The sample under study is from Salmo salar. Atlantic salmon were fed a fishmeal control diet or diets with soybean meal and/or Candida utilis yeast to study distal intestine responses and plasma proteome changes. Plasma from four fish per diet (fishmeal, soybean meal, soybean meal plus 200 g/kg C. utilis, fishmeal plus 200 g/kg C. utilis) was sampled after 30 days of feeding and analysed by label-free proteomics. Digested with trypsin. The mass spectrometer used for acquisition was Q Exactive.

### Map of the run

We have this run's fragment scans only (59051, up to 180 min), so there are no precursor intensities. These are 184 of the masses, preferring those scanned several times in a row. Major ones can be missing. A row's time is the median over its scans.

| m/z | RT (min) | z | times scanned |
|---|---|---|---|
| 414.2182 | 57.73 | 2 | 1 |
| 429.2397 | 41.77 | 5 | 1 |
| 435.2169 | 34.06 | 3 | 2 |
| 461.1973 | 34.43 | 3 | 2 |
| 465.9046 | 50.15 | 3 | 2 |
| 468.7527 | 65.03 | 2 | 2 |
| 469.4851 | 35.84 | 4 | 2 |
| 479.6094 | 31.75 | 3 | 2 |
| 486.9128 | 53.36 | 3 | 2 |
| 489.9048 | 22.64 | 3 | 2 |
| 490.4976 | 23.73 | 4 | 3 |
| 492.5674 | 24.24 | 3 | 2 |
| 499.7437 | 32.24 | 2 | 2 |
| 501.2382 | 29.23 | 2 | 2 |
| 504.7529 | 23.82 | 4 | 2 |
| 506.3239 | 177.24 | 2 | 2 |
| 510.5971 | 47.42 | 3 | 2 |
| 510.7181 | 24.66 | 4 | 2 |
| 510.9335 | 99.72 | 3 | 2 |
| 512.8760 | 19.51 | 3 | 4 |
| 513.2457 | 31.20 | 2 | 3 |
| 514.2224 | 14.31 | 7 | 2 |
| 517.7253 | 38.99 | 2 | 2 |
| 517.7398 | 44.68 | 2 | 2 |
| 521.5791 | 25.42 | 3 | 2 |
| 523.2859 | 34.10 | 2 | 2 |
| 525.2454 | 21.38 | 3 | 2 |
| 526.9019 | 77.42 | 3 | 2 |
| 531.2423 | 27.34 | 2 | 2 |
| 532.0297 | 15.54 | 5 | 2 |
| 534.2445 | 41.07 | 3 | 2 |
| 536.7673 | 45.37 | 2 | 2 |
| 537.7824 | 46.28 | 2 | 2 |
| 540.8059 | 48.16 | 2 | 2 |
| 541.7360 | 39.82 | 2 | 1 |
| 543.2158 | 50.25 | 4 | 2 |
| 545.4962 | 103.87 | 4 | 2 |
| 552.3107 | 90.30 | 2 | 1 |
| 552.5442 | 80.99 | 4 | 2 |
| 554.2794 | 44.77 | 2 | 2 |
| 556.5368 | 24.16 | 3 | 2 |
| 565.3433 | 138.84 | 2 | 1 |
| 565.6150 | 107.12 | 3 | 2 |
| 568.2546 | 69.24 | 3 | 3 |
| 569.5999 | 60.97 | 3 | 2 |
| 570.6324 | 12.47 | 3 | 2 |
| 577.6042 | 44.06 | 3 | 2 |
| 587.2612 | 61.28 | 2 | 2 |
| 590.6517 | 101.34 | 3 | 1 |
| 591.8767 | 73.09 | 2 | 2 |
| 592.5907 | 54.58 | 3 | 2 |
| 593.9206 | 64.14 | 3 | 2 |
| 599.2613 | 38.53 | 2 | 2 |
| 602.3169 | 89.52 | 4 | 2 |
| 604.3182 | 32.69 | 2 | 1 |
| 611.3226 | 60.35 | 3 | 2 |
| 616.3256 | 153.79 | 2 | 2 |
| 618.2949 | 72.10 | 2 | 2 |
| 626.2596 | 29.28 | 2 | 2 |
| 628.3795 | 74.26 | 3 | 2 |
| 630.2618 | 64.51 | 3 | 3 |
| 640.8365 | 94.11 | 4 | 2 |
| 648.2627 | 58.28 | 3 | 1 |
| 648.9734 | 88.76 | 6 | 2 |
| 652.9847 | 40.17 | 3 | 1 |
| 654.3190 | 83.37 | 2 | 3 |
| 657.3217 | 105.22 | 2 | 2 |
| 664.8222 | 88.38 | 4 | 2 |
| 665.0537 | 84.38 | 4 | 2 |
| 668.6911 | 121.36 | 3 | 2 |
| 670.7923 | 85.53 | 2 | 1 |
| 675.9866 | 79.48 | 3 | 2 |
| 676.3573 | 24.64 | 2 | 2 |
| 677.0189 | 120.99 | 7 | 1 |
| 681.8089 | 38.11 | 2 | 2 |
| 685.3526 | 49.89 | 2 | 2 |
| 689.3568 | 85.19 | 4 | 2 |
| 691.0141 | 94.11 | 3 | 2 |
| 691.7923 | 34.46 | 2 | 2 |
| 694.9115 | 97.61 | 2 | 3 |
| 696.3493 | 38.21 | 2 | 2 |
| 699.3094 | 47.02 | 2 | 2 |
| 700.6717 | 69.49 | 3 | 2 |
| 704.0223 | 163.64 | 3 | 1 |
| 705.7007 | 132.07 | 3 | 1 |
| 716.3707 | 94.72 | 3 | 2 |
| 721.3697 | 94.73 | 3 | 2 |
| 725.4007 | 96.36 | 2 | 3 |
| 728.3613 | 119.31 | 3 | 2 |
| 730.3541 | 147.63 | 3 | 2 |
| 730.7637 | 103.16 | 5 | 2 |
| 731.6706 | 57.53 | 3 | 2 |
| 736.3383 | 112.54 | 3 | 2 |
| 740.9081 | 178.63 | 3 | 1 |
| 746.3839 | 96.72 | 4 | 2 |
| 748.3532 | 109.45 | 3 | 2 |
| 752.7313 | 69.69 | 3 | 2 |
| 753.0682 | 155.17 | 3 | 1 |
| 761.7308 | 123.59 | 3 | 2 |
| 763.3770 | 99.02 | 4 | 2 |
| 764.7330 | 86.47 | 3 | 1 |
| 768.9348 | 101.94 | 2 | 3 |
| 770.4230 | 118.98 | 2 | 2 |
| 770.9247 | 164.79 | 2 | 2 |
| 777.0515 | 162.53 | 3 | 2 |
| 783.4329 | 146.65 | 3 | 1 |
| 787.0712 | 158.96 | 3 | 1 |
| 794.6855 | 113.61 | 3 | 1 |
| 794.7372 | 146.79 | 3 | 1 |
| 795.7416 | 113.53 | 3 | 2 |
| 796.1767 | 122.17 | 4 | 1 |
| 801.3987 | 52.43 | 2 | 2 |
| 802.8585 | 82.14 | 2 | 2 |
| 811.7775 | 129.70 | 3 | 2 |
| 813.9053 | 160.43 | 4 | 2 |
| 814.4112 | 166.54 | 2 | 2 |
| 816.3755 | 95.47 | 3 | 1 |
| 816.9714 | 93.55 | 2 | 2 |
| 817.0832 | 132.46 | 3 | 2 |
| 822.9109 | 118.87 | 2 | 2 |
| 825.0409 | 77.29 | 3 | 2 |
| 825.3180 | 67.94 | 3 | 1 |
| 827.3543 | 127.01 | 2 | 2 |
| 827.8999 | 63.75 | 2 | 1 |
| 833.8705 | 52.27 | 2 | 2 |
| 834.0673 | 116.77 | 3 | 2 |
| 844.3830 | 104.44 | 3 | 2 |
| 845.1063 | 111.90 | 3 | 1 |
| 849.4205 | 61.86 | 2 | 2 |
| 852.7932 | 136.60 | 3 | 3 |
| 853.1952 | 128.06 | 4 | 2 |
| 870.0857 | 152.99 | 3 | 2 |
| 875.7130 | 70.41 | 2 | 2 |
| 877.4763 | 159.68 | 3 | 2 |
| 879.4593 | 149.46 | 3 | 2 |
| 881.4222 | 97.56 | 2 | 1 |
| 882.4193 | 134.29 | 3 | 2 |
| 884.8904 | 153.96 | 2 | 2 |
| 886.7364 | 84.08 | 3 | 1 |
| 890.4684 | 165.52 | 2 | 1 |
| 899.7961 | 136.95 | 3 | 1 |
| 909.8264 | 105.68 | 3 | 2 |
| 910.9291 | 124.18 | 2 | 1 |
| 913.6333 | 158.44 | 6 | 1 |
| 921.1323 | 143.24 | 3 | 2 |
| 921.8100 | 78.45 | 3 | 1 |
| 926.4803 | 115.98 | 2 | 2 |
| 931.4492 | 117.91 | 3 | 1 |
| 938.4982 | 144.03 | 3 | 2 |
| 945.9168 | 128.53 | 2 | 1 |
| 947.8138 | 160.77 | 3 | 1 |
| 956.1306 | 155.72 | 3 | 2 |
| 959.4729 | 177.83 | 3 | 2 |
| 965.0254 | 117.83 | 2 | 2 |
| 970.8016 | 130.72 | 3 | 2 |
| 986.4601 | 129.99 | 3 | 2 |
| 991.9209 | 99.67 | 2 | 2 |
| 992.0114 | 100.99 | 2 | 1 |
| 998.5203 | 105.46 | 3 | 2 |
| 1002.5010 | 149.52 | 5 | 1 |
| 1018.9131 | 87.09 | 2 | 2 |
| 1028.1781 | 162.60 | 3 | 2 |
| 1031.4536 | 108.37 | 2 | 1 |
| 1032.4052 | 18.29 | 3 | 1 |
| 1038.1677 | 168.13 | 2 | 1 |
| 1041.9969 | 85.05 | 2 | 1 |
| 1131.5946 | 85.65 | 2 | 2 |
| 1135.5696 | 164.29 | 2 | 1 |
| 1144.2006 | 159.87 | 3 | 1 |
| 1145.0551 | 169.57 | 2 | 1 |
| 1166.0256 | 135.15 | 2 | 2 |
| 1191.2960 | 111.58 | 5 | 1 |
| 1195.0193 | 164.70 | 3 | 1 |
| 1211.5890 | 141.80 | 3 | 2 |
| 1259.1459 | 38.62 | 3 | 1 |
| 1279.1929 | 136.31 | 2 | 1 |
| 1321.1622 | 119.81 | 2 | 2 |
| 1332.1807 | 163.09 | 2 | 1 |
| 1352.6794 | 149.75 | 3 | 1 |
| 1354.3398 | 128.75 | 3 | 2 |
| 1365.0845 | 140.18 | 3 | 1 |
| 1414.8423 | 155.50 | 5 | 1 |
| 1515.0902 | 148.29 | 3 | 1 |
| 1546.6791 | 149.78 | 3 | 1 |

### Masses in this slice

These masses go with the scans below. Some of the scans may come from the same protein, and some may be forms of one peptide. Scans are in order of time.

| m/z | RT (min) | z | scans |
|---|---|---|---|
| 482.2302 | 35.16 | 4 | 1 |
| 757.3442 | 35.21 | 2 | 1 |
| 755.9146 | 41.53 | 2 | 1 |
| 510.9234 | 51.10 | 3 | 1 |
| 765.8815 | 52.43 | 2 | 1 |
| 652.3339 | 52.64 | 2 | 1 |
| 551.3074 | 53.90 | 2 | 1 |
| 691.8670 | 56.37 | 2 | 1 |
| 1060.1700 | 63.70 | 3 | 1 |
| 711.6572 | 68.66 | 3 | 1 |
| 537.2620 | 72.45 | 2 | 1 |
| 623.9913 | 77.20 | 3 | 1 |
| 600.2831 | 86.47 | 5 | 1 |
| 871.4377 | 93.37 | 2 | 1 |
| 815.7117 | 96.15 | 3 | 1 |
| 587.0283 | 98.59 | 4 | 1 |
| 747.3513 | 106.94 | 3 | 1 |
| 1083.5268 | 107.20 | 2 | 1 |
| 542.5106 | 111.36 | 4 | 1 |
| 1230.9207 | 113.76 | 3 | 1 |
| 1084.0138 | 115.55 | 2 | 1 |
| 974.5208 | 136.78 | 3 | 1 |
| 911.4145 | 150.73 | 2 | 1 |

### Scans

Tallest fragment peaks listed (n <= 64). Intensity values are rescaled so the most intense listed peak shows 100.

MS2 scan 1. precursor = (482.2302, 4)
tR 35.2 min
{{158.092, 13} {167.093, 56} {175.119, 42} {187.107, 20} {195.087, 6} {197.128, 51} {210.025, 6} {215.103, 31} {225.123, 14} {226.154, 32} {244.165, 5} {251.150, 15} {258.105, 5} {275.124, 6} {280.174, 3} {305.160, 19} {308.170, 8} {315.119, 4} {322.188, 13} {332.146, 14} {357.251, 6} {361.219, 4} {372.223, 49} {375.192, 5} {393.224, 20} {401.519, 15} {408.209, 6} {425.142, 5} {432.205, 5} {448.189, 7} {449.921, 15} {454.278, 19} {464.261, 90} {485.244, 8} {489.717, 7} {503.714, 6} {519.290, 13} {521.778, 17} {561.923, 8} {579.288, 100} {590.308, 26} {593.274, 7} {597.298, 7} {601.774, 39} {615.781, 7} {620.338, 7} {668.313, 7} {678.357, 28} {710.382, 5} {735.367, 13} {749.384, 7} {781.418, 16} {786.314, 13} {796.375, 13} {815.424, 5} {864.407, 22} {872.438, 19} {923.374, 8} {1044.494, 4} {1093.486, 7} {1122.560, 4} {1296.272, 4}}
Likeliest peptide: ELDDHHH(+57.02)LGHVDAAFR
Posterior probability: 25%
Competing matches: ELDDH(+57.02)HHLGHVDAAFR - 20%; ELDDHH(+57.02)HLGHVDAAFR - 20%; other - 35%
The fragments leave the site open.
Source protein: Hemopexin (hpxb, A0A1S3MVQ2), if the peptide is right
Peak annotations under the best match:
y1-NH3	158.092
int. GH-CO	167.093
y1	175.119
int. VD-CO	187.107
int. GH	195.087
int. VD	215.103
b2-H2O	225.123
int. HH	275.124
y2-NH3	305.160
int. H(+57.02)L	308.170
y2	322.188
int. HH(+57.02)	332.146
y3	393.224
y7^2	408.209
y4	464.261
y12^3	485.244
y14^3	561.923
y5	579.288
y10^2	590.308
y6	678.357
y8	872.438
b7-H2O	923.374
b9-H2O	1093.486

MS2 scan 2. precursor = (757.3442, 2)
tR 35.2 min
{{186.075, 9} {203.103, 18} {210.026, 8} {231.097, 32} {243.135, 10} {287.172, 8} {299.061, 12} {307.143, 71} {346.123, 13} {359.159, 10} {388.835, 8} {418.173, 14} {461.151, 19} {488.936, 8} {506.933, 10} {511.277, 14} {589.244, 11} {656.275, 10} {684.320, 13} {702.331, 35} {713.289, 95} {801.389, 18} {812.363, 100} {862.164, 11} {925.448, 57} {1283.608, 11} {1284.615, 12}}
Likeliest peptide: TEDDKIVGGYEC(+57.02)K
Posterior probability: 99%
Source protein: Trypsin-2 (P35032)
Peak annotations:
a2	203.103
b2	231.097
y2	307.143
b3	346.123
y3-H2O	418.173
b4	461.151
b5	589.244
y5	656.275
b6-H2O	684.320
b6	702.331
y6	713.289
b7	801.389
y7	812.363
y8	925.448
y11	1283.608
y11 M+1	1284.615

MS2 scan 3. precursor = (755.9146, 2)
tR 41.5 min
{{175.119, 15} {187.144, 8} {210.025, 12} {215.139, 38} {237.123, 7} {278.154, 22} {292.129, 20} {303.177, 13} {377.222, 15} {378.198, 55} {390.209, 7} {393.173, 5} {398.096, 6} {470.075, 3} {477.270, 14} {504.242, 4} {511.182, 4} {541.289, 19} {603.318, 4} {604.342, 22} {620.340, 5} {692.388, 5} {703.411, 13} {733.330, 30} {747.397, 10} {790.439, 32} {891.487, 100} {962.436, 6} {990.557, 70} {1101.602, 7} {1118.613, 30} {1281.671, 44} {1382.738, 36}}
Likeliest peptide: KTYQVTSVTITNR
Posterior probability: 99%
Source protein: Uncharacterized protein isoform X1 (LOC106605344, A0A1S3RWS0)
Peak annotations:
y1	175.119
int. TI-CO	187.144
int. TI	215.139
int. YQ	292.129
y3	390.209
int. TYQ	393.173
b4-NH3	504.242
b5-NH3	603.318
y5	604.342
b5	620.340
y6	703.411
prec-NH3^2	747.397
y7	790.439
y8	891.487
y9	990.557
y10-NH3	1101.602
y10	1118.613
y11	1281.671
y12	1382.738

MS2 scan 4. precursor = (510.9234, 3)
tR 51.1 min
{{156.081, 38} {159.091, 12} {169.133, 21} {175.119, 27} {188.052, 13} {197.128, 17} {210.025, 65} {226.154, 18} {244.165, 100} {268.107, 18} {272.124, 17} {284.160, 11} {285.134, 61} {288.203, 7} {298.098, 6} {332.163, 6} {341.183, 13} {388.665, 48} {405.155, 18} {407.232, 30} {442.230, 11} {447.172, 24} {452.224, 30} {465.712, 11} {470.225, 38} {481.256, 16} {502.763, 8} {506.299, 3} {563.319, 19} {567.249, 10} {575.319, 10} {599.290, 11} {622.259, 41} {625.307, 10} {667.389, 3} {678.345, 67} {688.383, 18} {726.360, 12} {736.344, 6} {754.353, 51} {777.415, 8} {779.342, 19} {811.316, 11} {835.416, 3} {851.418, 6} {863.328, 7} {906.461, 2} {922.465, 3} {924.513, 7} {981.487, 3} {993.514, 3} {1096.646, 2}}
Likeliest peptide: FHPVSGEVN(+0.98)GVYPK
Posterior probability: 99%
Source protein: Hemopexin (hpxb, A0A1S3MVQ2)
Peak annotations:
y2-H2O	226.154
y2	244.165
int. VN(+0.98)G	272.124
int. PVS	284.160
b2	285.134
int. PVSG	341.183
y3	407.232
int. PVSGE	470.225
b4	481.256
y4	506.299
y5	563.319
b6	625.307
y6	678.345
a7	726.360
b7-H2O	736.344
b7	754.353
y7	777.415
b8-H2O	835.416
y8	906.461

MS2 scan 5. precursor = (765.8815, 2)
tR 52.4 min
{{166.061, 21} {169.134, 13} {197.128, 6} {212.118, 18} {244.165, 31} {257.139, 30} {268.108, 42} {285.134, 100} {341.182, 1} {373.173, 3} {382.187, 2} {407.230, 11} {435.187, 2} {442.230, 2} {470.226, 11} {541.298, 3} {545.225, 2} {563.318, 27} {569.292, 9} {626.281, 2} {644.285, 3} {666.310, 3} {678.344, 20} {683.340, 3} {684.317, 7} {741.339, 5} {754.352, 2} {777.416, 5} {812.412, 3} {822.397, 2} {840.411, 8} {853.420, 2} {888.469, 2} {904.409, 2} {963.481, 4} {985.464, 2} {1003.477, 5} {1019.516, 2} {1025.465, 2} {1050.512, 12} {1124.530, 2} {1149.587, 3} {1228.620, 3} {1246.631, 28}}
The same neutral mass as scan 4, at another charge. Shared peaks include that scan's b2, b7, y2, y3, y5, y6 and y7.
Likeliest peptide: FHPVSGEVN(+0.98)GVYPK
Posterior probability: 99%
Source protein: Hemopexin (hpxb, A0A1S3MVQ2)
Peak annotations:
int. PV-CO	169.134
int. PV	197.128
y2	244.165
a2	257.139
b2	285.134
int. PVSG	341.182
int. VSGE	373.173
b3	382.187
y3	407.230
int. N(+0.98)GVY	435.187
int. PVSGE	470.226
y5	563.318
int. PVSGEV	569.292
y6	678.344
y13-H2O^2	683.340
b13-NH3^2	684.317
b7	754.352
y7	777.416
b8	853.420
y9	963.481
b10	1025.465
y10	1050.512
b11	1124.530
y11	1149.587
y12-H2O	1228.620
y12	1246.631

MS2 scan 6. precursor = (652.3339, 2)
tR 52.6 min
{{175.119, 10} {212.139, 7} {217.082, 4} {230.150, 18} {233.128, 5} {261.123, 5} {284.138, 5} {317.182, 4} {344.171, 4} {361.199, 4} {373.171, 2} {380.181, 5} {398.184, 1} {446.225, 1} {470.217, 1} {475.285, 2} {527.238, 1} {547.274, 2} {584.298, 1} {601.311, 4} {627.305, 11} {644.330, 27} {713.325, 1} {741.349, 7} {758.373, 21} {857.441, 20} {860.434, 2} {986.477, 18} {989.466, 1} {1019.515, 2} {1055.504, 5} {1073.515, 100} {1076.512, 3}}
Likeliest peptide: TKSEVNPWWR at M+1
Posterior probability: 99%
Source protein: Uncharacterized protein isoform X1 (LOC106605344, A0A1S3RWS0)
Peak annotations:
y1	175.119
b2-H2O	212.139
int. SE	217.082
b2	230.150
int. PW	284.138
b3	317.182
y2-NH3	344.171
y2	361.199
int. NPW	398.184
b4	446.225
int. PWW	470.217
y3	547.274
y9^2	601.311
y4-NH3	627.305
y4	644.330
y5-NH3	741.349
y5	758.373
y6	857.441
y7	986.477
y8-H2O	1055.504
y8	1073.515

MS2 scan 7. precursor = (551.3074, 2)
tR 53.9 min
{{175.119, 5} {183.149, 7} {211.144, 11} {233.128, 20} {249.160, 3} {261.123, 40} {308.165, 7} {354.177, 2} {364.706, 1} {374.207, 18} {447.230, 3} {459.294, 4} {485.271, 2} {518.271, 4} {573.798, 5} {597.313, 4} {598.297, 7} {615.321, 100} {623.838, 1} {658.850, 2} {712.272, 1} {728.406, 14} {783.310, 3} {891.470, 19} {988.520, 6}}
Likeliest peptide: IPYIPAGQSR
Posterior probability: 99%
Source protein: Uncharacterized protein isoform X1 (LOC106605344, A0A1S3RWS0)
Peak annotations:
y1	175.119
a2	183.149
b2	211.144
int. PY-CO	233.128
int. PY	261.123
y6^2	308.165
int. PAGQ	354.177
y7^2	364.706
b3	374.207
y4	447.230
y5	518.271
y6-H2O	597.313
y6-NH3	598.297
y6	615.321
y7	728.406
y8	891.470
y9	988.520

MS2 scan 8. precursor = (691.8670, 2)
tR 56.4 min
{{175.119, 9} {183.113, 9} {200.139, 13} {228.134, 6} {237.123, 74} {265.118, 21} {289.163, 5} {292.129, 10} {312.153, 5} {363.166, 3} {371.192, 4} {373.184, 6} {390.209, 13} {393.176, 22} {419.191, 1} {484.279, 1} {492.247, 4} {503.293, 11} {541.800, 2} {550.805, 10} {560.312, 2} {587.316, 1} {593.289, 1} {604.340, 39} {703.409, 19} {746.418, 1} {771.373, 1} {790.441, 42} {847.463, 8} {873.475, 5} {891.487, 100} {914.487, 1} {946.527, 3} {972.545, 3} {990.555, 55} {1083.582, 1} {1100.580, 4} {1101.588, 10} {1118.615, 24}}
Relative to scan 3, this peptide measures about 128.10 Da lighter. The peaks in common include scan 3's y1, y3, y5, y6, y7, y8, y9 and y10. Moved by the same mass: scan 3's b5 to 492.247 (b4 here).
Likeliest peptide: TYQVTSVTITNR
Posterior probability: 99%
Source protein: Uncharacterized protein isoform X1 (LOC106605344, A0A1S3RWS0)
Peak annotations:
y1	175.119
int. QV-CO	200.139
int. QV	228.134
a2	237.123
b2	265.118
y2	289.163
int. YQ	292.129
y3-NH3	373.184
y3	390.209
b3	393.176
b4	492.247
y4	503.293
y10-H2O^2	550.805
y5-NH3	587.316
b5	593.289
y5	604.340
y6	703.409
y7	790.441
y8-H2O	873.475
y8	891.487
y9-H2O	972.545
y9	990.555
y10-NH3	1101.588
y10	1118.615

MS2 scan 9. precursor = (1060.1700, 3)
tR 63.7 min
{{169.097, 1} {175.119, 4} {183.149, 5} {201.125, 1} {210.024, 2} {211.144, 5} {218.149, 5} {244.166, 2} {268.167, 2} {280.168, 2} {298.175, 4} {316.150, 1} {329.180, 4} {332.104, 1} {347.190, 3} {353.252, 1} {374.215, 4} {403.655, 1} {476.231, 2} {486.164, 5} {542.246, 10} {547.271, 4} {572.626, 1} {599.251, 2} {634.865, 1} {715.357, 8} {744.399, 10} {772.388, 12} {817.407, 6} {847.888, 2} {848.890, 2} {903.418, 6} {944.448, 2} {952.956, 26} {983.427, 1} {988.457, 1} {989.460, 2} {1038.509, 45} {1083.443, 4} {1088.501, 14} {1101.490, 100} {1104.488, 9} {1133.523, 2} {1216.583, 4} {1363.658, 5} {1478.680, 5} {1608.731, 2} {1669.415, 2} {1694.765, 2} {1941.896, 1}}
Likeliest peptide: AIDGIRNTTFKDDSC(+57.02)SHTLGETNPWWR at M+1
Posterior probability: 55%
Competing matches: other - 45%
Source protein: Uncharacterized protein isoform X1 (LOC106605344, A0A1S3RWS0), if the peptide is right
Peak annotations:
y1	175.119
y3	547.271
b13-H2O^2	715.357
b15^2	847.888
y7	988.457
y7 M+1	989.460
b15	1694.765

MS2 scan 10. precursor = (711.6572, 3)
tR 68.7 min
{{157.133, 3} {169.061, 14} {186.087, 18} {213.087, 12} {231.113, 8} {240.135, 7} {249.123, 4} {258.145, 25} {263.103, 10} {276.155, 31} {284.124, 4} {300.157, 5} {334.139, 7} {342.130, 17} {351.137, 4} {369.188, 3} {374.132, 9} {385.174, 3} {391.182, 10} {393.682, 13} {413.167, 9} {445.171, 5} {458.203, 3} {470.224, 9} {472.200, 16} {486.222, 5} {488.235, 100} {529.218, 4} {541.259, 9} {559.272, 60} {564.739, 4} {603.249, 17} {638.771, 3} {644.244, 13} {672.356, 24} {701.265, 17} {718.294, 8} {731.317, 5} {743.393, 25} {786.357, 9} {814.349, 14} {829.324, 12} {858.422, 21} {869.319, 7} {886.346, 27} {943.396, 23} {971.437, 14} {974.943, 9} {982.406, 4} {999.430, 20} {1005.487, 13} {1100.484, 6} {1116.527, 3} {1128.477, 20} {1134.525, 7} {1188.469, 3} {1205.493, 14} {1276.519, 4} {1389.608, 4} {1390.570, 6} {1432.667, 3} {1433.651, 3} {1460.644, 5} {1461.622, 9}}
Likeliest peptide: ANPDRC(+57.02)DGIEFDAIAPDEK
Posterior probability: 99%
Source protein: Hemopexin (hpxb, A0A1S3MVQ2)
Peak annotations:
b2-NH3	169.061
b2	186.087
int. PD	213.087
y2-H2O	258.145
int. FD	263.103
y2	276.155
int. APD	284.124
int. GIE	300.157
int. FDA	334.139
int. PDE	342.130
int. PDR	369.188
y3	391.182
int. APDE	413.167
y4-H2O	470.224
y4	488.235
int. PDRC(+57.02)	529.218
y5-H2O	541.259
y5	559.272
b10^2	564.739
int. PDRC(+57.02)D	644.244
y6	672.356
int. PDRC(+57.02)DG	701.265
y7	743.393
b7	829.324
y8	858.422
b8-NH3	869.319
b8	886.346
a9	971.437
b9-NH3	982.406
b9	999.430
y9	1005.487
a10	1100.484
y10-H2O	1116.527
b10	1128.477
y10	1134.525
b12	1390.570

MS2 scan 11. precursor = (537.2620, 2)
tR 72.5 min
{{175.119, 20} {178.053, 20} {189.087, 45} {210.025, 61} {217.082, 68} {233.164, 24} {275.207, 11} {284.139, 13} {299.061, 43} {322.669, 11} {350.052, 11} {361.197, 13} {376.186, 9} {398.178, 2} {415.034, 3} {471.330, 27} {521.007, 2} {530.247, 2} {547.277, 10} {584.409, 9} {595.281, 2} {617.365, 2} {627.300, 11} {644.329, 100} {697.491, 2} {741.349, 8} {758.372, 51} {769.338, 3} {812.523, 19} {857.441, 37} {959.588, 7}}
Likeliest peptide: SEVNPWWR
Posterior probability: 99%
Source protein: Uncharacterized protein isoform X1 (LOC106605344, A0A1S3RWS0)
Peak annotations:
y1	175.119
a2	189.087
b2	217.082
int. PW	284.139
y4^2	322.669
y2	361.197
y3-NH3	530.247
y3	547.277
y4-NH3	627.300
y4	644.329
y5-NH3	741.349
y5	758.372
y6	857.441

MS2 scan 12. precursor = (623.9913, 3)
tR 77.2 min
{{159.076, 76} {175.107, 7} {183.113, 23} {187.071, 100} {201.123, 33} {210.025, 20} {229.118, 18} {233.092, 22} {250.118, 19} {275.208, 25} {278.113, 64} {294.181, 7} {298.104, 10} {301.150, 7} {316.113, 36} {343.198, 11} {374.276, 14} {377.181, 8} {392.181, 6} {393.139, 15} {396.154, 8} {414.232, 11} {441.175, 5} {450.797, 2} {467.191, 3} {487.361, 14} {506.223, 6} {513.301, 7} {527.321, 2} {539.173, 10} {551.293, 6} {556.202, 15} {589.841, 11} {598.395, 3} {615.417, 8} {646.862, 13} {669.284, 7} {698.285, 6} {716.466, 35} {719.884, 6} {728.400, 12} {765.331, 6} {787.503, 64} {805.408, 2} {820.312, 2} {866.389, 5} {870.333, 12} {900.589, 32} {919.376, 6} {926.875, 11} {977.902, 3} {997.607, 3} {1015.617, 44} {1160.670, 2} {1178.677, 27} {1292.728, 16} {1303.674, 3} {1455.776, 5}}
Likeliest peptide: GEEVYNYDIATQLVKK
Posterior probability: 99%
Source protein: Hemopexin (hpxb, A0A1S3MVQ2)
Peak annotations:
a2	159.076
b2	187.071
int. EV-CO	201.123
int. EV	229.118
int. YN-CO	250.118
y2	275.208
int. YN	278.113
b3-H2O	298.104
int. ATQ	301.150
b3	316.113
int. TQL	343.198
y3	374.276
int. VYN	377.181
int. EVY	392.181
int. NYD	393.139
int. IATQ	414.232
int. YNY	441.175
y8^2	450.797
y4	487.361
int. EVYN	506.223
int. YNYD	556.202
y10^2	589.841
y5-NH3	598.395
y5	615.417
y11^2	646.862
y6	716.466
y12-NH3^2	719.884
y12^2	728.400
y7	787.503
y8	900.589
y9-H2O	997.607
y9	1015.617
y10-H2O	1160.670
y10	1178.677
y11	1292.728
y12	1455.776

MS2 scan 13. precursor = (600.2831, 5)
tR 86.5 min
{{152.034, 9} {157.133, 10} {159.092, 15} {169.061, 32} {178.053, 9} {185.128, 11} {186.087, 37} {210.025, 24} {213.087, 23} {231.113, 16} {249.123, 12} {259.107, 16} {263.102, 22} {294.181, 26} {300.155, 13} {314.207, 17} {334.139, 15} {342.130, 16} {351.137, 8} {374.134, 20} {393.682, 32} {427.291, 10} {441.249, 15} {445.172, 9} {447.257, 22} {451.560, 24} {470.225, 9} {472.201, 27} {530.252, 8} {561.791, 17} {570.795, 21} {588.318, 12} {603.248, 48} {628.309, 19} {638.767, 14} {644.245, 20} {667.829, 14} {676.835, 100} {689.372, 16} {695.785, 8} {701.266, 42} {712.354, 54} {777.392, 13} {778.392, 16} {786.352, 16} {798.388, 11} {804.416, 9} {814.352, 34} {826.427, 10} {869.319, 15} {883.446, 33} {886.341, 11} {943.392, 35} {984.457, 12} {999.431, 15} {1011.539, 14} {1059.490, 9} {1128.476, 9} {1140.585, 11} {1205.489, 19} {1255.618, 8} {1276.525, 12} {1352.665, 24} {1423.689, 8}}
Relative to scan 10, the neutral mass is about 864.43 Da heavier. The peaks in common include scan 10's b2, b8, b9 and b10. Moved by the same mass: that scan's y2 to 1140.585 (y9 here), y3 to 1255.618 (y10 here), y4 to 1352.665 (y11 here), y5 to 1423.689 (y12 here).
Likeliest peptide: ANPDRC(+57.02)DGIEFDAIAPDEKGHTFFFK
Posterior probability: 99%
Source protein: Hemopexin (hpxb, A0A1S3MVQ2)
Peak annotations:
int. AI-CO	157.133
b2-NH3	169.061
int. AI	185.128
b2	186.087
int. PD	213.087
int. TF-H2O	231.113
int. TF	249.123
int. FD	263.102
y2	294.181
int. GIE	300.155
int. FDA	334.139
int. PDE	342.130
y3	441.249
y11^3	451.560
int. PDEK	470.225
y9-H2O^2	561.791
y9^2	570.795
y4	588.318
y10^2	628.309
int. PDRC(+57.02)D	644.245
y11-H2O^2	667.829
y11^2	676.835
y5	689.372
b12^2	695.785
int. PDRC(+57.02)DG	701.266
y12^2	712.354
y14^2	804.416
y6	826.427
b8-NH3	869.319
y7	883.446
b8	886.341
b9	999.431
y8	1011.539
b10	1128.476
y9	1140.585
y10	1255.618
y11	1352.665
y12	1423.689

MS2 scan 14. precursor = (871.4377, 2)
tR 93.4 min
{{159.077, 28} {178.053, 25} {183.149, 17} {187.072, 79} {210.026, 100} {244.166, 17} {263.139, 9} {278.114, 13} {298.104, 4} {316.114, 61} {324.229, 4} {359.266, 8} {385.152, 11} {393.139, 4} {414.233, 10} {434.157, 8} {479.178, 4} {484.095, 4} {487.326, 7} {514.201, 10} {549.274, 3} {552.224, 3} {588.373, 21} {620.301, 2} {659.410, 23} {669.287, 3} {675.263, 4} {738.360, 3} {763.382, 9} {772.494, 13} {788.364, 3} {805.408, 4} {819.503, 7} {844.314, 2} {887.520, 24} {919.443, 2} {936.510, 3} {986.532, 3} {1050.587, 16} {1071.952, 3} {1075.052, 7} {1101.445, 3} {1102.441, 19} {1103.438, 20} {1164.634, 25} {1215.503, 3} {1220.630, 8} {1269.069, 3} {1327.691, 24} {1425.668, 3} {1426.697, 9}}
Relative to scan 12, this peptide measures about 128.09 Da lighter. Recurring here: that scan's b2 and b3. Moved by the same mass: that scan's y4 to 359.266 (y3 here), y5 to 487.326 (y4 here), y6 to 588.373 (y5 here), y7 to 659.410 (y6 here), y8 to 772.494 (y7 here).
Likeliest peptide: GEEVYNYDIATQLVK
Posterior probability: 99%
Source protein: Hemopexin (hpxb, A0A1S3MVQ2)
Peak annotations:
a2	159.077
b2	187.072
int. VY	263.139
int. YN	278.114
b3-H2O	298.104
b3	316.114
y3	359.266
int. NYD	393.139
int. IATQ	414.233
y4	487.326
y5	588.373
y6	659.410
b6-NH3	675.263
y7	772.494
y8	887.520
y9	1050.587
y10	1164.634
y11	1327.691

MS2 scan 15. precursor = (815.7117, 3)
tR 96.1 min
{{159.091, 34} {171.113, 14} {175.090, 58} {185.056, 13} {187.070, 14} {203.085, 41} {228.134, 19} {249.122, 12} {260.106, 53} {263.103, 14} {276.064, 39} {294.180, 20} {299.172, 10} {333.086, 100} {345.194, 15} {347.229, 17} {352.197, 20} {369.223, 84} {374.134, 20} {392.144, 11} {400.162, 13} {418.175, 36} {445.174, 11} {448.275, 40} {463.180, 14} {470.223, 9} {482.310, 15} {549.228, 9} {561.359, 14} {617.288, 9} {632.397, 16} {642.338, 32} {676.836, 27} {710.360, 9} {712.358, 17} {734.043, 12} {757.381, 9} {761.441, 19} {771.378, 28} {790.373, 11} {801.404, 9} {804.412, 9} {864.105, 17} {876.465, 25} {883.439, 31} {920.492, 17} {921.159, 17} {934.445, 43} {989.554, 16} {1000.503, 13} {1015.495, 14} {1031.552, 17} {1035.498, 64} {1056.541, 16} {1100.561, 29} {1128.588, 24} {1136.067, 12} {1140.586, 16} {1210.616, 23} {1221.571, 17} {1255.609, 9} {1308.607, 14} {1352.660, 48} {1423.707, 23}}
Likeliest peptide: C(+57.02)DGIEFDAIAPDEKGHTFFFK at M+1
Posterior probability: 90%
Source protein: Hemopexin (hpxb, A0A1S3MVQ2)
Peak annotations:
b2	276.064
y2	294.180
b3	333.086
int. EFD-H2O	374.134
int. EFD	392.144
int. EFDA	463.180
int. PDEK	470.223
y11^2	676.836
y12^2	712.358
y14^2	804.412
y7	883.439
y18^2	1056.541
y9	1140.586
y10	1255.609
y11	1352.660
y12	1423.707

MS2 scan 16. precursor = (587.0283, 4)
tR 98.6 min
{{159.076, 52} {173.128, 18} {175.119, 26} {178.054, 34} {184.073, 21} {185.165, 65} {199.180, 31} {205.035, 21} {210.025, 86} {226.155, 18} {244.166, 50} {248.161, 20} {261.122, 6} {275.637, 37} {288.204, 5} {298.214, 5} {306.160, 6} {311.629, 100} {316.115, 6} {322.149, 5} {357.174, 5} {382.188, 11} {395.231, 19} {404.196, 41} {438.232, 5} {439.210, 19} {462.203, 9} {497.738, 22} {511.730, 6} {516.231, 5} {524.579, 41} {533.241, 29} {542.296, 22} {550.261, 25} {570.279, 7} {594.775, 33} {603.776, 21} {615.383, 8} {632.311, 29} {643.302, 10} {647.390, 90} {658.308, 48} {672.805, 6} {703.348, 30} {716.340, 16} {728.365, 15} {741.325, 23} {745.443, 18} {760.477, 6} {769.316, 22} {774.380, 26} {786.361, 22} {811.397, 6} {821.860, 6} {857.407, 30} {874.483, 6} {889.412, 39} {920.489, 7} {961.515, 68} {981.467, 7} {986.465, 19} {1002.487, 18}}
Likeliest peptide: NIQLDFPGVPSHLDAAVEC(+57.02)PK + a calcium ion in place of two protons (+37.947 Da) (site open)
Posterior probability: 90%
Source protein: Hemopexin (hpxb, A0A1S3MVQ2)
Peak annotations:
y2-H2O	226.155
y2	244.166
int. PSH	322.149
int. DAAV	357.174
y3	404.196
int. PGVPS	438.232
y4	533.241
int. PSHLD	550.261
y10^2	570.279
y5	632.311
y6	703.348
a6	741.325
b6	769.316
y7	774.380
b14^2	786.361
b16^2	857.407
y8	889.412
y18-H2O^2	986.465
y9	1002.487

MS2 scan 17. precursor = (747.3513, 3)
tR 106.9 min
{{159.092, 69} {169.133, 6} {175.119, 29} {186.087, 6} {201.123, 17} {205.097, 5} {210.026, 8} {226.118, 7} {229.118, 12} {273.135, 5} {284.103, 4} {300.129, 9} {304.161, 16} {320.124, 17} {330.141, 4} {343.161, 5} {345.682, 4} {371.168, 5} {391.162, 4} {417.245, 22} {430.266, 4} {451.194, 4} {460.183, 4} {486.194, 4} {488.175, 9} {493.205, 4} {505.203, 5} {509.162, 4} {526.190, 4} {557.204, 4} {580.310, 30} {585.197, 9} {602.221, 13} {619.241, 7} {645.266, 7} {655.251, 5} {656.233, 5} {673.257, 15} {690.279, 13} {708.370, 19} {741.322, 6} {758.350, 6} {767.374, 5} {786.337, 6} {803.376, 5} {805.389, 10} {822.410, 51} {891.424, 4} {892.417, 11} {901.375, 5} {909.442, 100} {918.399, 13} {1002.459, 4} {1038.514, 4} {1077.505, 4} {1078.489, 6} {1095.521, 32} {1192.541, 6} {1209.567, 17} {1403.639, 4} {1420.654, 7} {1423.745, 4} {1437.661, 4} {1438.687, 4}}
Likeliest peptide: FGDANNAIDLNWSNQYLER
Posterior probability: 99%
Source protein: Uncharacterized protein isoform X1 (LOC106605344, A0A1S3RWS0)
Peak annotations:
imm(W)	159.092
y1	175.119
int. AN	186.087
int. ID-CO	201.123
b2	205.097
int. ID	229.118
int. ANN	300.129
y2	304.161
b3	320.124
int. SNQ	330.141
int. DLN	343.161
y5-H2O^2	345.682
int. ANNA	371.168
b4	391.162
y3	417.245
b5-NH3	488.175
int. SNQY	493.205
b5	505.203
y4	580.310
b6-NH3	602.221
b6	619.241
b7-NH3	673.257
b7	690.279
y5	708.370
y12-NH3^2	767.374
b8-NH3	786.337
b8	803.376
y6-NH3	805.389
y6	822.410
y7-H2O	891.424
y7-NH3	892.417
b9-NH3	901.375
y7	909.442
b9	918.399
y8-H2O	1077.505
y8-NH3	1078.489
y8	1095.521
y9-NH3	1192.541
y9	1209.567
y11-NH3	1420.654
y11	1437.661

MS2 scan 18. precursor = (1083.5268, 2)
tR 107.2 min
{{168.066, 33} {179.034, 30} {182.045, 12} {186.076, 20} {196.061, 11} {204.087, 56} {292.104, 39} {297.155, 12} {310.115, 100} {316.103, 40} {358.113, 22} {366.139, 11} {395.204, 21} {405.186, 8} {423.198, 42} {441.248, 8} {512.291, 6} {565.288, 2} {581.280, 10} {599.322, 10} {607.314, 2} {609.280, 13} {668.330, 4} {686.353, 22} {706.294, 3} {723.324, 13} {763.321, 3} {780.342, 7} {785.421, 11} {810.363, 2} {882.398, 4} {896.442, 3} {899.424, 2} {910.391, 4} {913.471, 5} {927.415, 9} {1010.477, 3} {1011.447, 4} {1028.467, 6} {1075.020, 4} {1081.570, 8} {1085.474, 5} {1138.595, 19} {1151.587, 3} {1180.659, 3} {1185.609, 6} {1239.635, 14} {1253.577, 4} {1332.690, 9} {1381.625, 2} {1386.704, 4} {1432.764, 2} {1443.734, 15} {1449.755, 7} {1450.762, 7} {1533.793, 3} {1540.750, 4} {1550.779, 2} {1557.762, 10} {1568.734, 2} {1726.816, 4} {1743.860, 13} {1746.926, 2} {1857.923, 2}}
Likeliest peptide: GDHLWNGFTGPAQVSSAFFK
Posterior probability: 99%
Source protein: Hemopexin (hpxb, A0A1S3MVQ2)
Peak annotations:
b3-H2O	292.104
int. PAQ	297.155
b3	310.115
a4	395.204
b4-H2O	405.186
b4	423.198
y3	441.248
y4	512.291
a5	581.280
y5	599.322
b5	609.280
y6-H2O	668.330
y6	686.353
b6-NH3	706.294
b6	723.324
b7-NH3	763.321
b7	780.342
y7	785.421
y8-NH3	896.442
a8	899.424
b8-NH3	910.391
y8	913.471
b8	927.415
b19^2	1010.477
b9-NH3	1011.447
b9	1028.467
prec-NH3^2	1075.020
y10	1081.570
b10	1085.474
y11	1138.595
y12	1239.635
b12	1253.577
b13	1381.625
y13	1386.704
y14	1443.734
y15-NH3	1540.750
y15	1557.762
y16-NH3	1726.816
y16	1743.860

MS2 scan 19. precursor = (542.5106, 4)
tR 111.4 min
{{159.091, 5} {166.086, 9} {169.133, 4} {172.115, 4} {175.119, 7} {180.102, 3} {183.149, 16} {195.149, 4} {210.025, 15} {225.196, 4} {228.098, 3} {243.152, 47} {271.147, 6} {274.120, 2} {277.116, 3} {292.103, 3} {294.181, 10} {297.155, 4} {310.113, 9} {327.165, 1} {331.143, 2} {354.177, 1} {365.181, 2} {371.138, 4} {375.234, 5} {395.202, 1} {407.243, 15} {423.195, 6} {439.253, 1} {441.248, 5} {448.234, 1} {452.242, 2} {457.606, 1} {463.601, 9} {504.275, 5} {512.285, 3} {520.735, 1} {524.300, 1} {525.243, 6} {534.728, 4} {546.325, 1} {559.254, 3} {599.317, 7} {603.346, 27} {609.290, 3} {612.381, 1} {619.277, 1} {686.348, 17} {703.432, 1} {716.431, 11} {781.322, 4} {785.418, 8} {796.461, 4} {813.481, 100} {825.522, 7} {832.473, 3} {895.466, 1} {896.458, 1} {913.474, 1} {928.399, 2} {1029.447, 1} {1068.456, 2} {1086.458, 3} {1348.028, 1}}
Against scan 18, this peptide measures about 0.97 Da heavier. The peaks in common include scan 18's b3, b4, y3, y4, y5, y6, y7 and y8. Shifted by that mass: scan 18's b7 to 781.322, b8 to 928.399, b9 to 1029.447, b10 to 1086.458.
Likeliest peptide: GDHLWN(+0.98)GFTGPAQVSSAFFK
Posterior probability: 95%
Source protein: Hemopexin (hpxb, A0A1S3MVQ2)
Peak annotations:
imm(W)	159.091
b3-H2O	292.103
y2	294.181
int. PAQ	297.155
b3	310.113
int. TGPA	327.165
int. GPAQ	354.177
a4	395.202
b4	423.195
y3	441.248
y8-H2O^2	448.234
y4	512.285
b10-H2O^2	534.728
y5	599.317
y6	686.348
b7	781.322
y7	785.418
y8-H2O	895.466
y8-NH3	896.458
y8	913.474
b8	928.399
b9	1029.447
b10-H2O	1068.456
b10	1086.458

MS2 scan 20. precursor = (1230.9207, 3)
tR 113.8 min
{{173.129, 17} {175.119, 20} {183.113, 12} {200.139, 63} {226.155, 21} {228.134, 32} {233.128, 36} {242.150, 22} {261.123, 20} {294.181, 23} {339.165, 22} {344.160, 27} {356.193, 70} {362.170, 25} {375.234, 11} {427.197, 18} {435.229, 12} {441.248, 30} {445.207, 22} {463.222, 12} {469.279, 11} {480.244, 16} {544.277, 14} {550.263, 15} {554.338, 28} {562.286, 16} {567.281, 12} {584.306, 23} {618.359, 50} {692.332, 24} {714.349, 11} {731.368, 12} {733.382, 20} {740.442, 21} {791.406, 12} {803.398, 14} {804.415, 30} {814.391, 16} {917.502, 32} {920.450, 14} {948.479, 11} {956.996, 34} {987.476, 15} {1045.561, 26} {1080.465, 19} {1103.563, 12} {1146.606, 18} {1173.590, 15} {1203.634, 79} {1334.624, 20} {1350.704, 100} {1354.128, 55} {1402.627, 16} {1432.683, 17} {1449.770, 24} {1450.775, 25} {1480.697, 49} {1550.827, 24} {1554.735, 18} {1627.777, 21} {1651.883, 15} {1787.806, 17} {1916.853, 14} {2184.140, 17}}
Likeliest peptide: NIQLDFPGVPSHLDAAVEC(+57.02)PKGEC(+57.02)NSDSVLFFK
Posterior probability: 90%
Source protein: Hemopexin (hpxb, A0A1S3MVQ2)
Peak annotations:
a2	200.139
b2	228.134
int. AAV	242.150
y2	294.181
b3-NH3	339.165
b3	356.193
y3	441.248
b4	469.279
int. PSHLD	550.263
y4	554.338
b5-NH3	567.281
b5	584.306
b6-NH3	714.349
b6	731.368
y6	740.442
y14^2	814.391
b22^2	1173.590
y24^2	1354.128
y12	1402.627
y27^2	1480.697
y14	1627.777
y15	1787.806
y16	1916.853

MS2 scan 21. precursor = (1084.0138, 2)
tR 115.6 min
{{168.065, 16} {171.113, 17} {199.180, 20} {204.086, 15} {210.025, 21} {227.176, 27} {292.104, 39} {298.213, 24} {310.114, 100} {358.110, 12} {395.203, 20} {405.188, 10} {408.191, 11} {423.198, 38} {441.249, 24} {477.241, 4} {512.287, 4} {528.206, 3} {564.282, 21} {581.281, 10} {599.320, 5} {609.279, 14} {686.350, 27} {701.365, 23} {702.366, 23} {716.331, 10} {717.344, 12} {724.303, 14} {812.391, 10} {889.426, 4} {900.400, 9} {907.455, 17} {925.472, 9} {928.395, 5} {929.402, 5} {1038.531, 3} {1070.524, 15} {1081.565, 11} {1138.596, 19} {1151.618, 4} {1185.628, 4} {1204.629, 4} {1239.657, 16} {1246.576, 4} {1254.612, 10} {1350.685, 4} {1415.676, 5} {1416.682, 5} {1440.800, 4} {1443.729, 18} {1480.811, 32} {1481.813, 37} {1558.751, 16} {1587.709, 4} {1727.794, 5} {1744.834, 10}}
Same neutral mass as scan 19, in a different charge state, but 4 min later. The peaks in common include that scan's b3, b4, b8, y3, y4, y5 and y6.
Likeliest peptide: GDHLWN(+0.98)GFTGPAQVSSAFFK
Posterior probability: 99%
Source protein: Hemopexin (hpxb, A0A1S3MVQ2)
Peak annotations:
b3-H2O	292.104
b3	310.114
a4	395.203
b4-H2O	405.188
b4	423.198
y3	441.249
y4	512.287
a5	581.281
y5	599.320
b5	609.279
y6	686.350
b6	724.303
a8	900.400
b8	928.395
b8 M+1	929.402
y10	1081.565
y11	1138.596
y14	1443.729
y15	1558.751
y16-NH3	1727.794
y16	1744.834

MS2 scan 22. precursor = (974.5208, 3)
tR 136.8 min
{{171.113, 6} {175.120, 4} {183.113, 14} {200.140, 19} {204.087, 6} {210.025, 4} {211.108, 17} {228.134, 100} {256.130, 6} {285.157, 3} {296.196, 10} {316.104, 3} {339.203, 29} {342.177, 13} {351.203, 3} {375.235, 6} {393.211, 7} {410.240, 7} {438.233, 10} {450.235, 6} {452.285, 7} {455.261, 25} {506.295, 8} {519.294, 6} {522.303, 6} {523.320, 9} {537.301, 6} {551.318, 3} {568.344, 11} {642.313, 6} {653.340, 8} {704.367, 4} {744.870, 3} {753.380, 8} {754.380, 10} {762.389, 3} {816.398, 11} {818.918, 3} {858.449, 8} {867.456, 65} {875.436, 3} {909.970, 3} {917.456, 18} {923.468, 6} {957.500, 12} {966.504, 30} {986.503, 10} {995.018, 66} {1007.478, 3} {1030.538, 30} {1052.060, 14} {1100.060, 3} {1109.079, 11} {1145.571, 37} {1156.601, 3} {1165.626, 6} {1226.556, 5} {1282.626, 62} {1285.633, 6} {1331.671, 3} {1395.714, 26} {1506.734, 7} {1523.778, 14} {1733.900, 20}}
Likeliest peptide: not identified

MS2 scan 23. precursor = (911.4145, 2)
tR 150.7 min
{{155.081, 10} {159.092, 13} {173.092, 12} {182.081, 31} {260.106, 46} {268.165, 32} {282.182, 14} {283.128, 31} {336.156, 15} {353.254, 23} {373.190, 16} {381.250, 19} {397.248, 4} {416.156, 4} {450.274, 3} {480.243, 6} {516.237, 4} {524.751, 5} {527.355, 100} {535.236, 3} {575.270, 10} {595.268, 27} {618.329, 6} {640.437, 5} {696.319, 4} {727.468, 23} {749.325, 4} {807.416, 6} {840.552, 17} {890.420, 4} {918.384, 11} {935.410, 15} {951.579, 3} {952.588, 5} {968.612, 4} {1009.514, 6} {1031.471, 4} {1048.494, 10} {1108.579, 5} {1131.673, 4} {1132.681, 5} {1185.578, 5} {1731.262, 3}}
Likeliest peptide: VC(+57.02)IFNDWLTSTMATY
Posterior probability: 99%
Source protein: Trypsin-2 (P35032)
Peak annotations:
imm(W)	159.092
y1	182.081
b2	260.106
y2	283.128
y3-H2O	336.156
b3	373.190
int. NDW	416.156
int. C(+57.02)IFN	535.236
b6	749.325
b7-NH3	918.384
b7	935.410
b8-NH3	1031.471
b8	1048.494

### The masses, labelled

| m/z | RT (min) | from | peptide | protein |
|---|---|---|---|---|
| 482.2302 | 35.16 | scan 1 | ELDDHHH(+57.02)LGHVDAAFR (only a guess) | hpxb, if the peptide is right |
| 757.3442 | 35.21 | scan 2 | TEDDKIVGGYEC(+57.02)K | Trypsin-2 (P35032) |
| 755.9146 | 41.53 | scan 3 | KTYQVTSVTITNR | Uncharacterized protein isoform X1 (A0A1S3RWS0) |
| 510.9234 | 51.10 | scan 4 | FHPVSGEVN(+0.98)GVYPK | hpxb |
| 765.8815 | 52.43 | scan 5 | FHPVSGEVN(+0.98)GVYPK | hpxb |
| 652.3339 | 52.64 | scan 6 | TKSEVNPWWR at M+1 | Uncharacterized protein isoform X1 (A0A1S3RWS0) |
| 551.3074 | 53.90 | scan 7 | IPYIPAGQSR | Uncharacterized protein isoform X1 (A0A1S3RWS0) |
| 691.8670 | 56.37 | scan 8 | TYQVTSVTITNR | Uncharacterized protein isoform X1 (A0A1S3RWS0) |
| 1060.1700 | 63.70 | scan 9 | AIDGIRNTTFKDDSC(+57.02)SHTLGETNPWWR at M+1 (uncertain) | Uncharacterized protein isoform X1 (A0A1S3RWS0), if the peptide is right |
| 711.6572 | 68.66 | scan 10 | ANPDRC(+57.02)DGIEFDAIAPDEK | hpxb |
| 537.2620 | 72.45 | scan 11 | SEVNPWWR | Uncharacterized protein isoform X1 (A0A1S3RWS0) |
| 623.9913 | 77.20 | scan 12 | GEEVYNYDIATQLVKK | hpxb |
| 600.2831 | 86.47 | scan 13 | ANPDRC(+57.02)DGIEFDAIAPDEKGHTFFFK | hpxb |
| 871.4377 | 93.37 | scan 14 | GEEVYNYDIATQLVK | hpxb |
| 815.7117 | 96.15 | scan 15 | C(+57.02)DGIEFDAIAPDEKGHTFFFK at M+1 | hpxb |
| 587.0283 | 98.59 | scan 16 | NIQLDFPGVPSHLDAAVEC(+57.02)PK with a calcium ion in place of two protons (+37.947 Da); the site is not settled | hpxb |
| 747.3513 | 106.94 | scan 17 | FGDANNAIDLNWSNQYLER | Uncharacterized protein isoform X1 (A0A1S3RWS0) |
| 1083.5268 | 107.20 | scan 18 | GDHLWNGFTGPAQVSSAFFK | hpxb |
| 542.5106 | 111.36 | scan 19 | GDHLWN(+0.98)GFTGPAQVSSAFFK | hpxb |
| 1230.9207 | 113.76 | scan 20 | NIQLDFPGVPSHLDAAVEC(+57.02)PKGEC(+57.02)NSDSVLFFK | hpxb |
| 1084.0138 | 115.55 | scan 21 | GDHLWN(+0.98)GFTGPAQVSSAFFK | hpxb |
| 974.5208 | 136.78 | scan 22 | unassigned | - |
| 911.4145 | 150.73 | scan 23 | VC(+57.02)IFNDWLTSTMATY | Trypsin-2 (P35032) |

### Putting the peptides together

- Scans 2 and 23: 2 peptides of Trypsin-2 (P35032). These scans cover residues 5-17 and 217-231 of its 231 residues.
- Scans 3, 6, 7, 8, 11 and 17: 6 peptides of Uncharacterized protein isoform X1 (LOC106605344, A0A1S3RWS0). These scans cover residues 77-89, 225-234, 376-394 and 457-466 of its 530 residues. Scan 9 may belong here too.
- Scans 4, 5, 10, 12, 13, 14, 15, 16, 18, 19, 20 and 21: 9 peptides of Hemopexin (hpxb, A0A1S3MVQ2). These scans cover residues 43-88, 140-188 and 218-231 of its 440 residues. Scan 1 may belong here too.